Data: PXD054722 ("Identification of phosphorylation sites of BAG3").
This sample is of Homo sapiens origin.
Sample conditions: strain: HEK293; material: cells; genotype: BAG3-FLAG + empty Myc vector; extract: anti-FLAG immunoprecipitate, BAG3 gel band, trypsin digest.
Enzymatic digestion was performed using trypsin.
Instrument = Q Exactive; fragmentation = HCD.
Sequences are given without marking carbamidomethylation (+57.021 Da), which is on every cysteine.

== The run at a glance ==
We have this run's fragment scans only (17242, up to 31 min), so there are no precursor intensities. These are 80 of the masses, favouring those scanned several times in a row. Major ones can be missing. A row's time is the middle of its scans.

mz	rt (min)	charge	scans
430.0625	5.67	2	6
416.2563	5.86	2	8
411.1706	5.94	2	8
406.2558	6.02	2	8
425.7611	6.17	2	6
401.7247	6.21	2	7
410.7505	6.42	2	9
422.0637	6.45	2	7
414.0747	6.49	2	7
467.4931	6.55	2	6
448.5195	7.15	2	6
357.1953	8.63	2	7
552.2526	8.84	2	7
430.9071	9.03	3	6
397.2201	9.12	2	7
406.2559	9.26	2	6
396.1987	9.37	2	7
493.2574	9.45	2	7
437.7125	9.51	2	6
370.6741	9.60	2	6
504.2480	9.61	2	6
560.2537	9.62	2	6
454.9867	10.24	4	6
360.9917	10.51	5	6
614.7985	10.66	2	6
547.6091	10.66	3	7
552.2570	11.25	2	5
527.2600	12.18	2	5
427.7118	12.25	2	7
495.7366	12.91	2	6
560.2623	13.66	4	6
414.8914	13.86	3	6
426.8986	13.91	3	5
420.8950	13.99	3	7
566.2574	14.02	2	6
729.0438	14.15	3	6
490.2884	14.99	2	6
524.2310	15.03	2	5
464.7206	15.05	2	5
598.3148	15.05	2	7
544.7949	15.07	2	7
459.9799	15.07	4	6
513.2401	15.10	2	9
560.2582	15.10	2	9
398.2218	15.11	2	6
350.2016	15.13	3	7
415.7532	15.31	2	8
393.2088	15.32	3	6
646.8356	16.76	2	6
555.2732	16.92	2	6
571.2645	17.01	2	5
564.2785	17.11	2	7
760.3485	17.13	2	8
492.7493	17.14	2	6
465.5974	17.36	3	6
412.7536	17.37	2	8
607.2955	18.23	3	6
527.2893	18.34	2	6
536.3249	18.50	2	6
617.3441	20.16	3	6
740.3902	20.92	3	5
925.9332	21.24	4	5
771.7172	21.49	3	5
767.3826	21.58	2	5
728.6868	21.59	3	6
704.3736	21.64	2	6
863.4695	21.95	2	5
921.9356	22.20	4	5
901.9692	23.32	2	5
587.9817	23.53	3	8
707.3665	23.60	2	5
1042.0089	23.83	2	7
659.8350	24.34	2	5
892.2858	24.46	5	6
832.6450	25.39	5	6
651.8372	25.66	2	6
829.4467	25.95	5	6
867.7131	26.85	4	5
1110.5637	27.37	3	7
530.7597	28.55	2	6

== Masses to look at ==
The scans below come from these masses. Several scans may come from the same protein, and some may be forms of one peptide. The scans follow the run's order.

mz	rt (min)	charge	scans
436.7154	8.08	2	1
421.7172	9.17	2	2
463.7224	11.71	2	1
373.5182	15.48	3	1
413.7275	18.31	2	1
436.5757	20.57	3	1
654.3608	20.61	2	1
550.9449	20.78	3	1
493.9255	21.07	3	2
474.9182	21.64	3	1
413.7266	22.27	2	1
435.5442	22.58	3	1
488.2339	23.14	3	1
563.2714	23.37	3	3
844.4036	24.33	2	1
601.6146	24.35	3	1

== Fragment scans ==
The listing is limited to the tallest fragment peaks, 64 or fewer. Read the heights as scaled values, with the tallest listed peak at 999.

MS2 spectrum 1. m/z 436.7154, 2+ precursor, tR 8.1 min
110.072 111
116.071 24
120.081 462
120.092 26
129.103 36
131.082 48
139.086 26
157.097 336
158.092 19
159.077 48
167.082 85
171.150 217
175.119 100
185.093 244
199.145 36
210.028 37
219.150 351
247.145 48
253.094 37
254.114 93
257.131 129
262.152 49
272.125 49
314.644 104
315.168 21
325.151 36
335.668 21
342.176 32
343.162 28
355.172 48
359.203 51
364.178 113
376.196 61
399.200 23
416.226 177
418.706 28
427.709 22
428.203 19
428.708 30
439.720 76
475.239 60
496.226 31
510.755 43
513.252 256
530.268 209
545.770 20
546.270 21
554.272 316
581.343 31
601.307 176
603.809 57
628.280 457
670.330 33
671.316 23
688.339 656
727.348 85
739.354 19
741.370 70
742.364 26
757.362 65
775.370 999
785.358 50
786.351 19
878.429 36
Fragment matches: 175.12 [y1+], 262.15 [y2+], 359.20 [y3+], 416.23 [y4+], 530.27 [y5+], 601.31 [y6+], 688.34 [y7+], 775.37 [y8+], 185.09 [b2+], 272.13 [b3+], 343.16 [b4+], 158.09 [y1-NH3+], 342.18 [y3-NH3+], 399.20 [y4-NH3+], 670.33 [y7-H2O+], 671.32 [y7-NH3+], 335.67 [y7-H2O++], 757.36 [y8-H2O+], 167.08 [b2-H2O+], 254.11 [b3-H2O+], 325.15 [b4-H2O+], 157.10 [a2+], 315.17 [a4+], 427.71 [precursor-H2O++], 428.20 [precursor-NH3++], 131.08 [internal SA-CO], 159.08 [internal SA]
Assignment: PSSANGPSR, probability 0.99

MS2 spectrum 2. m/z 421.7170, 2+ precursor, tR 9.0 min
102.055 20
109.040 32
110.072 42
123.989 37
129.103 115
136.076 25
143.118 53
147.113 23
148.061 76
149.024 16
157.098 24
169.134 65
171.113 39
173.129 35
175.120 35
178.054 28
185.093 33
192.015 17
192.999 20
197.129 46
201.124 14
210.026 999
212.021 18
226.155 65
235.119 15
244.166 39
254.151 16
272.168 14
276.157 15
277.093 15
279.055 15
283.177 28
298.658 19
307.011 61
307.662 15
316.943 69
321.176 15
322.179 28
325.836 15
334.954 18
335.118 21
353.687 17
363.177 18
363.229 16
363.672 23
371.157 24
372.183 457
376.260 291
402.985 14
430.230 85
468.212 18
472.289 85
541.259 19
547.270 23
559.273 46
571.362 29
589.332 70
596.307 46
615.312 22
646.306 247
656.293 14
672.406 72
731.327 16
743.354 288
Fragment matches: 148.06 [y1+], 276.16 [y2+], 430.23 [y4+], 559.27 [y5+], 646.31 [y6+], 743.35 [y7+], 372.18 [y7++], 197.13 [b2+], 541.26 [y5-H2O+], 363.18 [y7-H2O++], 363.67 [y7-NH3++], 169.13 [a2+], 283.18 [internal GPK], 371.16 [internal PSEG], 468.21 [internal PSEGP], 596.31 [internal PSEGPK], 102.06 [imm E]
Assignment: VPSEGPKE, probability 0.99

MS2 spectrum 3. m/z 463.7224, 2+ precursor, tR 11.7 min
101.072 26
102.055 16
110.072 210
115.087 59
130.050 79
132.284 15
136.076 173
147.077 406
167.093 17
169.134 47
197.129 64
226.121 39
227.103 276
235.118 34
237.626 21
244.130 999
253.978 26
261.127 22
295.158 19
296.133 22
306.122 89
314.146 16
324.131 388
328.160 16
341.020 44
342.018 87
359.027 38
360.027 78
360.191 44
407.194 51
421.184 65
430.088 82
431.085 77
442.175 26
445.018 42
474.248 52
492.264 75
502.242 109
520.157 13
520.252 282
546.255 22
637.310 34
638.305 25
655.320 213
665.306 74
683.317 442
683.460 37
Fragment matches: 147.08 [y1+], 244.13 [y2+], 407.19 [y3+], 324.13 [b3+], 421.18 [b4+], 520.25 [b5+], 683.32 [b6+], 130.05 [y1-NH3+], 226.12 [y2-H2O+], 227.10 [y2-NH3+], 306.12 [b3-H2O+], 502.24 [b5-H2O+], 665.31 [b6-H2O+], 102.06 [a1+], 296.13 [a3+], 655.32 [a6+], 169.13 [internal PV-CO], 197.13 [internal PV], 235.12 [internal HP], 360.19 [internal PVY], 101.07 [imm Q], 110.07 [imm H], 136.08 [imm Y]
Assignment: EGHPVYPQ, probability 0.98

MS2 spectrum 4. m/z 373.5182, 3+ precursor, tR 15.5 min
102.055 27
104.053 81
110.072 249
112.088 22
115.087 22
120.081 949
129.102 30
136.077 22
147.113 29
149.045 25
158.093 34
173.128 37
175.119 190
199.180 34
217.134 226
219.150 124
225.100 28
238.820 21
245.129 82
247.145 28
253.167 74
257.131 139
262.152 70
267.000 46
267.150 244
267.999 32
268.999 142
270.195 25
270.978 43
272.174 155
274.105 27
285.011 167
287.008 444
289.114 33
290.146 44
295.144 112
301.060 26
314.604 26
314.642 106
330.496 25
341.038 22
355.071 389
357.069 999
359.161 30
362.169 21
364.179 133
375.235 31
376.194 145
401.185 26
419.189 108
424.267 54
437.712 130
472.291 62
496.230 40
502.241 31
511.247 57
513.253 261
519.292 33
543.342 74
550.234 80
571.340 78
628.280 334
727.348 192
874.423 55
Fragment matches: 175.12 [y1+], 262.15 [y2+], 376.19 [y3+], 513.25 [y4+], 257.13 [y4++], 628.28 [y5+], 314.64 [y5++], 727.35 [y6+], 364.18 [y6++], 874.42 [y7+], 437.71 [y7++], 511.25 [y8++], 245.13 [b2+], 158.09 [y1-NH3+], 496.23 [y4-NH3+], 502.24 [y8-H2O++], 217.13 [a2+], 219.15 [internal FV-CO], 247.15 [internal FV], 267.15 [internal FF-CO], 295.14 [internal FF], 362.17 [internal FVD], 110.07 [imm H], 112.09 [imm R-NH3], 120.08 [imm F]
Assignment: PFFVDHNSR, probability 0.99

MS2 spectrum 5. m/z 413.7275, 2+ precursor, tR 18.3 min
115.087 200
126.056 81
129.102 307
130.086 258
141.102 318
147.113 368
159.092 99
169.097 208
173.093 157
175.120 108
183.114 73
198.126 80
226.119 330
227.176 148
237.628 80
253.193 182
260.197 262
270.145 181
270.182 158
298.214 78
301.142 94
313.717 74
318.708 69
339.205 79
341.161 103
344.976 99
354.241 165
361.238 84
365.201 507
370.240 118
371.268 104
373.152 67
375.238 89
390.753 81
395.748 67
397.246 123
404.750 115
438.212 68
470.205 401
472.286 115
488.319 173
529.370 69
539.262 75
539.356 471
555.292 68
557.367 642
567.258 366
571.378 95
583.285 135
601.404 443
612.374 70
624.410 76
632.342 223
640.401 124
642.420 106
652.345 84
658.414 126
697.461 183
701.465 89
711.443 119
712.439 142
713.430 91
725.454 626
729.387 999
Fragment matches: 147.11 [y1+], 260.20 [y2+], 632.34 [y5+], 729.39 [y6+], 365.20 [y6++], 438.21 [b4+], 567.26 [b5+], 129.10 [y1-H2O+], 130.09 [y1-NH3+], 539.26 [a5+], 341.16 [internal PGW], 373.15 [internal GWE], 470.21 [internal PGWE], 583.29 [internal PGWEI], 159.09 [imm W]
Assignment: PPGWEIK, probability 0.95

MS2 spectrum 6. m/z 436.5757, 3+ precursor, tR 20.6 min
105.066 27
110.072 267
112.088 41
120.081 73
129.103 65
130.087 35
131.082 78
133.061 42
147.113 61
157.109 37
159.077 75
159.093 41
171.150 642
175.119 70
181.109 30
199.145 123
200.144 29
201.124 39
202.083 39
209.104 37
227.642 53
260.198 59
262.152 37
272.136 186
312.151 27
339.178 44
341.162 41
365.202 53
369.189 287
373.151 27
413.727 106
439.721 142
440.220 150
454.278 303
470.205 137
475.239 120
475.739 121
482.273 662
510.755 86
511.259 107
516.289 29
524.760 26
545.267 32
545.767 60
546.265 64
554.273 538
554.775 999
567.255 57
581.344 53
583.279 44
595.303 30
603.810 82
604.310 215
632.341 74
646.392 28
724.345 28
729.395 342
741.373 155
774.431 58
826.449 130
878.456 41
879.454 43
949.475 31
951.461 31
Compared with scan 5, this peptide measures about 481.26 Da heavier. Shared peaks include scan 5's y1+, y2+, y5+, y6+ and y6++.
Fragment matches: 147.11 [y1+], 260.20 [y2+], 632.34 [y5+], 729.40 [y6+], 365.20 [y6++], 826.45 [y7+], 413.73 [y7++], 272.14 [b2+], 369.19 [b3+], 482.27 [b4+], 524.76 [b9++], 129.10 [y1-H2O+], 130.09 [y1-NH3+], 454.28 [a4+], 341.16 [internal PGW], 373.15 [internal GWE], 470.21 [internal PGWE], 567.26 [internal PPGWE], 112.09 [imm R-NH3], 159.09 [imm W]
Assignment: RDPLPPGWEIK, probability 0.99

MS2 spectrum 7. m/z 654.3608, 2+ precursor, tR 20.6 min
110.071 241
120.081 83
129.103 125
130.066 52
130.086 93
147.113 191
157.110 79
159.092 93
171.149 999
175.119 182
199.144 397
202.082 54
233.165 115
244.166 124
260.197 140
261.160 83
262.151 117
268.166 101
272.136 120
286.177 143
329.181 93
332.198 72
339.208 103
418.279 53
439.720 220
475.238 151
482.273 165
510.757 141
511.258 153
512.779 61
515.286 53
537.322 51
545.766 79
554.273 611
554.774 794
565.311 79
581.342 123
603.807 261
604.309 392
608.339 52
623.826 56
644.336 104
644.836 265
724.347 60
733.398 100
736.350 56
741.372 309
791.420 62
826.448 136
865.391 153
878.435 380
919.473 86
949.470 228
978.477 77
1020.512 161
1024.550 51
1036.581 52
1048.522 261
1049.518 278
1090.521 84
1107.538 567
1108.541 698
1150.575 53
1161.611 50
The same neutral mass as scan 6, at another charge and at about the same time. Shared peaks include that scan's b2+, b4+, y1+, y2+ and y7+.
Fragment matches: 147.11 [y1+], 260.20 [y2+], 826.45 [y7+], 1036.58 [y9+], 272.14 [b2+], 482.27 [b4+], 733.40 [b7+], 919.47 [b8+], 1048.52 [b9+], 1161.61 [b10+], 129.10 [y1-H2O+], 130.09 [y1-NH3+], 159.09 [imm W], 1049.52 [b9+ iso1]
Assignment: RDPLPPGWEIK, probability 0.90

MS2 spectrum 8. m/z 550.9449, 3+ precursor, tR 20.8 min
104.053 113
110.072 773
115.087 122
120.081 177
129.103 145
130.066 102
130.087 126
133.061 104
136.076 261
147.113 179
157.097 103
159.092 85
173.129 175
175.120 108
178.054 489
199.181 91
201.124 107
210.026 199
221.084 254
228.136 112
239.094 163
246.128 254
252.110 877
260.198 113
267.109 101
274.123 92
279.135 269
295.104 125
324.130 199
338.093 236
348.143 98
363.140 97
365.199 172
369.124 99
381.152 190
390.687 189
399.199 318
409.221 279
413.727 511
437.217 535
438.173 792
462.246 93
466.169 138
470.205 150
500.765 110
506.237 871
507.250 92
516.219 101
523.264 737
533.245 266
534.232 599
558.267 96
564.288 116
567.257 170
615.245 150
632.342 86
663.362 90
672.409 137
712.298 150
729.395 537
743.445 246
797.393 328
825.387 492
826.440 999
Compared with scan 7, this peptide measures about 343.11 Da heavier. Recurring here: that scan's y1+, y2+ and y7+. Moved by the same mass: scan 7's b2+ to 615.25 (b6+ here), b4+ to 825.39 (b8+ here).
Fragment matches: 147.11 [y1+], 260.20 [y2+], 632.34 [y5+], 729.40 [y6+], 365.20 [y6++], 826.44 [y7+], 413.73 [y7++], 615.25 [b6+], 712.30 [b7+], 825.39 [b8+], 129.10 [y1-H2O+], 130.09 [y1-NH3+], 348.14 [b7-NH3++], 797.39 [a8+], 470.21 [internal PGWE], 567.26 [internal PPGWE], 159.09 [imm W]
Assignment: GNGDRDPLPPGWEIK, probability 0.99

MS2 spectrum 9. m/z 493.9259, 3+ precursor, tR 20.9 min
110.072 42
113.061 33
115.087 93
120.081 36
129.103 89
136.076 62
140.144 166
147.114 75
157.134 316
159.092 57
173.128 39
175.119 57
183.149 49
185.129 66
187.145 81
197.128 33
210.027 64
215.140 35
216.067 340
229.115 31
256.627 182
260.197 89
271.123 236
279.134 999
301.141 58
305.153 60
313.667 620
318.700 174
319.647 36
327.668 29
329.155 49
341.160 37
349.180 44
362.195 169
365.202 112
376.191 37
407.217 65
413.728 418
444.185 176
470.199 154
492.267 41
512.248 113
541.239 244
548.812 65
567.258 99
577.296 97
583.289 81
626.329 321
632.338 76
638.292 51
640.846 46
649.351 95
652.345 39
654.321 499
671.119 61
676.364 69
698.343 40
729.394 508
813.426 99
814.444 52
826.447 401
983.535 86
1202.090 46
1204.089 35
Against scan 8, the neutral mass is about 171.06 Da lighter. Shared peaks include scan 8's y1+, y2+, y5+, y6+, y6++, y7+ and y7++. Shifted by that mass: that scan's b6+ to 444.19 (b4+ here), b7+ to 541.24 (b5+ here), b8+ to 654.32 (b6+ here).
Fragment matches: 147.11 [y1+], 260.20 [y2+], 632.34 [y5+], 729.39 [y6+], 365.20 [y6++], 826.45 [y7+], 413.73 [y7++], 329.16 [b3+], 444.19 [b4+], 541.24 [b5+], 271.12 [b5++], 654.32 [b6+], 327.67 [b6++], 376.19 [b7++], 129.10 [y1-H2O+], 626.33 [a6+], 341.16 [internal PGW], 567.26 [internal PPGWE], 583.29 [internal PGWEI], 159.09 [imm W]
Assignment: GDRDPLPPGWEIK, probability 0.99

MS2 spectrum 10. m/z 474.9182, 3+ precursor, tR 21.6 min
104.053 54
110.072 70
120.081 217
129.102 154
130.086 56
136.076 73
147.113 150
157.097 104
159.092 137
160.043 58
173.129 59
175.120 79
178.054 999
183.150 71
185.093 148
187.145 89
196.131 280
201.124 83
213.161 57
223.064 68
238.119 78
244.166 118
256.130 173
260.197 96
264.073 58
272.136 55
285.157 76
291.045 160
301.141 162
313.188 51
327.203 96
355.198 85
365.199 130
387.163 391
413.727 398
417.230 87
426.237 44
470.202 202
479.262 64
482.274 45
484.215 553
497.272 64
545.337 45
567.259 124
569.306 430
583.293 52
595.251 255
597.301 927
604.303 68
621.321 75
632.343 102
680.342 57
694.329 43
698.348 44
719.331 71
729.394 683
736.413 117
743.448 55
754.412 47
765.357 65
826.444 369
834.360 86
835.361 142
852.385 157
Compared with scan 9, this peptide measures about 57.02 Da lighter. Recurring here: scan 9's y1+, y2+, y5+, y6+, y6++, y7+ and y7++. Moved by the same mass: scan 9's b3+ to 272.14 (b2+ here), b4+ to 387.16 (b3+ here), b5+ to 484.22 (b4+ here), b6+ to 597.30 (b5+ here).
Fragment matches: 147.11 [y1+], 260.20 [y2+], 632.34 [y5+], 729.39 [y6+], 365.20 [y6++], 826.44 [y7+], 413.73 [y7++], 272.14 [b2+], 387.16 [b3+], 484.22 [b4+], 597.30 [b5+], 129.10 [y1-H2O+], 130.09 [y1-NH3+], 569.31 [a5+], 470.20 [internal PGWE], 482.27 [internal RDPL], 567.26 [internal PPGWE], 680.34 [internal PPGWEI], 159.09 [imm W]
Assignment: DRDPLPPGWEIK, probability 0.99

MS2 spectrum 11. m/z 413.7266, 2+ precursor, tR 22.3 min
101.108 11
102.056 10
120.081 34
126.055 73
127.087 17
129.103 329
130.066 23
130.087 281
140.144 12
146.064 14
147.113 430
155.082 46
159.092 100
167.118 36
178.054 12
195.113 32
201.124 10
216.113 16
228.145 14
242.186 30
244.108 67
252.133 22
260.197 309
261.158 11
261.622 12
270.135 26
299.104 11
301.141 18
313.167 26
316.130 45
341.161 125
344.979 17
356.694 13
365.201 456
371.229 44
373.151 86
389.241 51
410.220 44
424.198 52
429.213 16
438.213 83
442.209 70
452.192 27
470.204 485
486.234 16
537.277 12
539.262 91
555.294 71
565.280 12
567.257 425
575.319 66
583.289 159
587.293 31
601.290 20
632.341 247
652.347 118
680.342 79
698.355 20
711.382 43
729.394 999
Same precursor as scan 5, but 4 min later. Shared peaks include that scan's b4+, b5+, y1+, y2+, y5+, y6+ and y6++.
Fragment matches: 147.11 [y1+], 260.20 [y2+], 389.24 [y3+], 575.32 [y4+], 632.34 [y5+], 729.39 [y6+], 365.20 [y6++], 195.11 [b2+], 252.13 [b3+], 438.21 [b4+], 567.26 [b5+], 680.34 [b6+], 129.10 [y1-H2O+], 130.09 [y1-NH3+], 242.19 [y2-H2O+], 371.23 [y3-H2O+], 711.38 [y6-H2O+], 167.12 [a2+], 410.22 [a4+], 539.26 [a5+], 652.35 [a6+], 127.09 [internal PG-CO], 155.08 [internal PG], 216.11 [internal GW-CO], 244.11 [internal GW], 316.13 [internal WE], 341.16 [internal PGW], 373.15 [internal GWE], 429.21 [internal WEI], 470.20 [internal PGWE], 486.23 [internal GWEI], 583.29 [internal PGWEI], 101.11 [imm K], 102.06 [imm E], 159.09 [imm W]
Assignment: PPGWEIK, probability 0.99

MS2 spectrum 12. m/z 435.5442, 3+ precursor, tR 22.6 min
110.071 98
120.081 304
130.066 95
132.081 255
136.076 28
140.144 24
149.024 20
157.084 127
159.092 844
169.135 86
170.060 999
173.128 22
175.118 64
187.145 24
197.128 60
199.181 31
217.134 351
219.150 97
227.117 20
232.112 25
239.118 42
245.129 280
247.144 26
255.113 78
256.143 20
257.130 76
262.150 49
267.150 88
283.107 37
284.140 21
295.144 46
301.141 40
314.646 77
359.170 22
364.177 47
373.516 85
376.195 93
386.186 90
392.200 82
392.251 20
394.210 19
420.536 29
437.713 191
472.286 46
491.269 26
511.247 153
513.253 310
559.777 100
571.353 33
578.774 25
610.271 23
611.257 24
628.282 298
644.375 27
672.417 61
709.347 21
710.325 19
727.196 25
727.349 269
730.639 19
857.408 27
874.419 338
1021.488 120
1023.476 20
Compared with scan 4, the neutral mass is about 186.08 Da heavier. Recurring here: scan 4's y4++, y5+, y5++, y6+, y6++, y7+, y7++ and y8++.
Fragment matches: 175.12 [y1+], 262.15 [y2+], 376.20 [y3+], 513.25 [y4+], 257.13 [y4++], 628.28 [y5+], 314.65 [y5++], 727.35 [y6+], 364.18 [y6++], 874.42 [y7+], 437.71 [y7++], 1021.49 [y8+], 511.25 [y8++], 559.78 [y9++], 373.52 [y9+++], 284.14 [b2+], 359.17 [y3-NH3+], 610.27 [y5-H2O+], 611.26 [y5-NH3+], 710.33 [y6-NH3+], 256.14 [a2+], 217.13 [internal PF-CO], 219.15 [internal FV-CO], 245.13 [internal PF], 247.14 [internal FV], 267.15 [internal FF-CO], 295.14 [internal FF], 392.20 [internal PFF], 491.27 [internal PFFV], 110.07 [imm H], 120.08 [imm F], 159.09 [imm W]
Assignment: WPFFVDHNSR, probability 0.99

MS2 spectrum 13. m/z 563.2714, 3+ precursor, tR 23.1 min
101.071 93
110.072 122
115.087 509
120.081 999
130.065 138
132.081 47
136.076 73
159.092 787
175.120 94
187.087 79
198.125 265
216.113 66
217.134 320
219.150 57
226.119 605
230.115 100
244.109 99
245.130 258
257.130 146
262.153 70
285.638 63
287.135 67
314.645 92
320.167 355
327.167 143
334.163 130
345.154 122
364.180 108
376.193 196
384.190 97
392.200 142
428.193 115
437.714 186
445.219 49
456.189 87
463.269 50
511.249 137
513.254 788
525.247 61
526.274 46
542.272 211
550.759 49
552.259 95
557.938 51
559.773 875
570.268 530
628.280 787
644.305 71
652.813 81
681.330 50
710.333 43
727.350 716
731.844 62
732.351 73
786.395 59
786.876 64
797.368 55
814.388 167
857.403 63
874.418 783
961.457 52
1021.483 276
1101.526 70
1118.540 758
Against scan 12, this peptide measures about 383.18 Da heavier. Recurring here: scan 12's y5++, y6+, y6++, y7+, y7++, y8+, y8++ and y9++.
Fragment matches: 175.12 [y1+], 262.15 [y2+], 376.19 [y3+], 513.25 [y4+], 257.13 [y4++], 628.28 [y5+], 314.65 [y5++], 727.35 [y6+], 364.18 [y6++], 874.42 [y7+], 437.71 [y7++], 1021.48 [y8+], 511.25 [y8++], 1118.54 [y9+], 559.77 [y9++], 652.81 [y10++], 681.33 [y11++], 731.84 [y12++], 226.12 [b2+], 327.17 [b3+], 384.19 [b4+], 570.27 [b5+], 814.39 [b7+], 961.46 [b8+], 644.31 [y10-NH3++], 786.88 [y13-H2O++], 552.26 [b5-H2O+], 797.37 [b7-NH3+], 198.13 [a2+], 542.27 [a5+], 786.40 [a7+], 216.11 [internal GW-CO], 217.13 [internal PF-CO], 230.12 [internal QT], 244.11 [internal GW], 245.13 [internal PF], 287.14 [internal QTG], 345.15 [internal TGW], 392.20 [internal PFF], 101.07 [imm Q], 110.07 [imm H], 120.08 [imm F], 159.09 [imm W], 732.35 [y12++ iso1]
Assignment: PQTGWPFFVDHNSR, probability 0.99

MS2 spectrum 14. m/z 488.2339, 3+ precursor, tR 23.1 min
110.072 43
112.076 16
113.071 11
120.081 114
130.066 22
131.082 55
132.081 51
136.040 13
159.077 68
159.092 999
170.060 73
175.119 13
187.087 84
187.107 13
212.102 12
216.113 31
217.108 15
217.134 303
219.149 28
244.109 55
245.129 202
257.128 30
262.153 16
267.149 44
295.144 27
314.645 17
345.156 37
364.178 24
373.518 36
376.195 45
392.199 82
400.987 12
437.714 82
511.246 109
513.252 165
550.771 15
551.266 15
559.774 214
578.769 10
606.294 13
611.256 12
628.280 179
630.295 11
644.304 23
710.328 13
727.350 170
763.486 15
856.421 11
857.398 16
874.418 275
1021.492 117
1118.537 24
Compared with scan 12, this peptide measures about 158.07 Da heavier. The peaks in common include scan 12's y6+, y6++, y7+, y7++, y8+, y8++, y9++ and y9+++.
Fragment matches: 175.12 [y1+], 262.15 [y2+], 376.20 [y3+], 513.25 [y4+], 257.13 [y4++], 628.28 [y5+], 314.65 [y5++], 727.35 [y6+], 364.18 [y6++], 874.42 [y7+], 437.71 [y7++], 1021.49 [y8+], 511.25 [y8++], 1118.54 [y9+], 559.77 [y9++], 373.52 [y9+++], 159.08 [b2+], 345.16 [b3+], 611.26 [y5-NH3+], 710.33 [y6-NH3+], 857.40 [y7-NH3+], 550.77 [y9-H2O++], 551.27 [y9-NH3++], 644.30 [y10-NH3++], 131.08 [a2+], 216.11 [internal GW-CO], 217.13 [internal PF-CO], 244.11 [internal GW], 245.13 [internal PF], 267.15 [internal FF-CO], 295.14 [internal FF], 392.20 [internal PFF], 606.29 [internal PFFVD], 110.07 [imm H], 120.08 [imm F], 159.09 [imm W]
Assignment: TGWPFFVDHNSR, probability 0.99

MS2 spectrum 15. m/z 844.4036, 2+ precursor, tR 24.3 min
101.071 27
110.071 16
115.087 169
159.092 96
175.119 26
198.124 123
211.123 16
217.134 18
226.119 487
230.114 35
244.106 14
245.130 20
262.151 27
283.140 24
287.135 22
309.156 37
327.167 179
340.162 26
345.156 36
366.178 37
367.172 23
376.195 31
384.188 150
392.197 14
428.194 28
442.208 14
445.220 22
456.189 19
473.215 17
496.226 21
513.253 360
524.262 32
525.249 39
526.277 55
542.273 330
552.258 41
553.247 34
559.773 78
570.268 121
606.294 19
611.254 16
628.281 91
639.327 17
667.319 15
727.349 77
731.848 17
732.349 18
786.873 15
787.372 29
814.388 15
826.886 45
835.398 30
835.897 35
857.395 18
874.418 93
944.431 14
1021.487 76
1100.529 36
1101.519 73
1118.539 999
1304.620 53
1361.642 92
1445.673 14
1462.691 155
Same neutral mass as scan 13, in a different charge state. Shared peaks include that scan's y4+, y5+, y6+, y7+, y8+, y9+, y9++ and y12++.
Fragment matches: 175.12 [y1+], 262.15 [y2+], 376.20 [y3+], 513.25 [y4+], 628.28 [y5+], 727.35 [y6+], 874.42 [y7+], 1021.49 [y8+], 1118.54 [y9+], 559.77 [y9++], 1304.62 [y10+], 1361.64 [y11+], 1462.69 [y12+], 731.85 [y12++], 226.12 [b2+], 327.17 [b3+], 384.19 [b4+], 570.27 [b5+], 667.32 [b6+], 814.39 [b7+], 496.23 [y4-NH3+], 611.25 [y5-NH3+], 857.40 [y7-NH3+], 1100.53 [y9-H2O+], 1101.52 [y9-NH3+], 1445.67 [y12-NH3+], 786.87 [y13-H2O++], 309.16 [b3-H2O+], 366.18 [b4-H2O+], 552.26 [b5-H2O+], 553.25 [b5-NH3+], 944.43 [b8-NH3+], 198.12 [a2+], 542.27 [a5+], 639.33 [a6+], 835.40 [precursor-H2O++], 835.90 [precursor-NH3++], 217.13 [internal PF-CO], 230.11 [internal QT], 245.13 [internal PF], 287.14 [internal QTG], 345.16 [internal TGW], 392.20 [internal PFF], 442.21 [internal TGWP], 473.22 [internal QTGW], 606.29 [internal PFFVD], 101.07 [imm Q], 110.07 [imm H], 159.09 [imm W], 732.35 [y12++ iso1]
Assignment: PQTGWPFFVDHNSR, probability 0.99

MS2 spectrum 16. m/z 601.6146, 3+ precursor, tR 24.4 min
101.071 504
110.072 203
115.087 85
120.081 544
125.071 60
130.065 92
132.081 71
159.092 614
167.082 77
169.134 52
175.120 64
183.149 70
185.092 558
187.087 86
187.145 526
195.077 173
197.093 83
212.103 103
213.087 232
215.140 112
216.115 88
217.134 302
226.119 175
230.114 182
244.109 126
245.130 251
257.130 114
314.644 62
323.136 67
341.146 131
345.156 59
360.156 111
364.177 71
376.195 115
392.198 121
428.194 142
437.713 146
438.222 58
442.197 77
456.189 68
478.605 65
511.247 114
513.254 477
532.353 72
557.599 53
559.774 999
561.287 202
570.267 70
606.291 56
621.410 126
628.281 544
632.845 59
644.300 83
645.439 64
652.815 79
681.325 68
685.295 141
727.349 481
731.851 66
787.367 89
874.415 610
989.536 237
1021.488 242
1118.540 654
Against scan 15, this peptide measures about 115.03 Da heavier. The peaks in common include scan 15's y4+, y5+, y6+, y7+, y8+, y9+, y9++ and y12++. Moved by the same mass: scan 15's b2+ to 341.15 (b3+ here), b3+ to 442.20 (b4+ here), b5+ to 685.30 (b6+ here).
Fragment matches: 175.12 [y1+], 376.20 [y3+], 513.25 [y4+], 257.13 [y4++], 628.28 [y5+], 314.64 [y5++], 727.35 [y6+], 364.18 [y6++], 874.42 [y7+], 437.71 [y7++], 1021.49 [y8+], 511.25 [y8++], 1118.54 [y9+], 559.77 [y9++], 652.82 [y10++], 681.33 [y11++], 731.85 [y12++], 213.09 [b2+], 341.15 [b3+], 442.20 [b4+], 685.30 [b6+], 644.30 [y10-NH3++], 787.37 [y13-NH3++], 195.08 [b2-H2O+], 323.14 [b3-H2O+], 185.09 [a2+], 212.10 [internal QT-H2O], 216.12 [internal GW-CO], 217.13 [internal PF-CO], 226.12 [internal PQ], 230.11 [internal QT], 244.11 [internal GW], 245.13 [internal PF], 345.16 [internal TGW], 392.20 [internal PFF], 570.27 [internal PQTGW], 606.29 [internal PFFVD], 101.07 [imm Q], 110.07 [imm H], 120.08 [imm F], 159.09 [imm W]
Assignment: DPQTGWPFFVDHNSR, probability 0.99

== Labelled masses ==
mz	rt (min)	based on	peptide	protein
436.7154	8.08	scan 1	PSSANGPSR	BAG3
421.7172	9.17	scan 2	VPSEGPKE	BAG3
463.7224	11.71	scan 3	EGHPVYPQ	BAG3
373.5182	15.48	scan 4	PFFVDHNSR	BAG3
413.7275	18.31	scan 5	PPGWEIK	BAG3
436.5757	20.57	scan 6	RDPLPPGWEIK	BAG3
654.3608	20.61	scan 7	RDPLPPGWEIK	BAG3
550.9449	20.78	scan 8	GNGDRDPLPPGWEIK	BAG3
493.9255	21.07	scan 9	GDRDPLPPGWEIK	BAG3
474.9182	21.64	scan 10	DRDPLPPGWEIK	BAG3
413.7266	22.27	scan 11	PPGWEIK	BAG3
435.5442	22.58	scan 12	WPFFVDHNSR	BAG3
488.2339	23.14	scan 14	TGWPFFVDHNSR	BAG3
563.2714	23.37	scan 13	PQTGWPFFVDHNSR	BAG3
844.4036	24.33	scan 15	PQTGWPFFVDHNSR	BAG3
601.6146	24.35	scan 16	DPQTGWPFFVDHNSR	BAG3

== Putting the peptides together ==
- Scans 1, 2, 3, 4, 5, 6, 7, 8, 9, 10, 11, 12, 13, 14, 15 and 16: 13 peptides of BAG family molecular chaperone regulator 3 (BAG3, O95817). These scans cover residues 15-29, 31-45, 54-61, 63-71 and 81-88 of its 575 residues.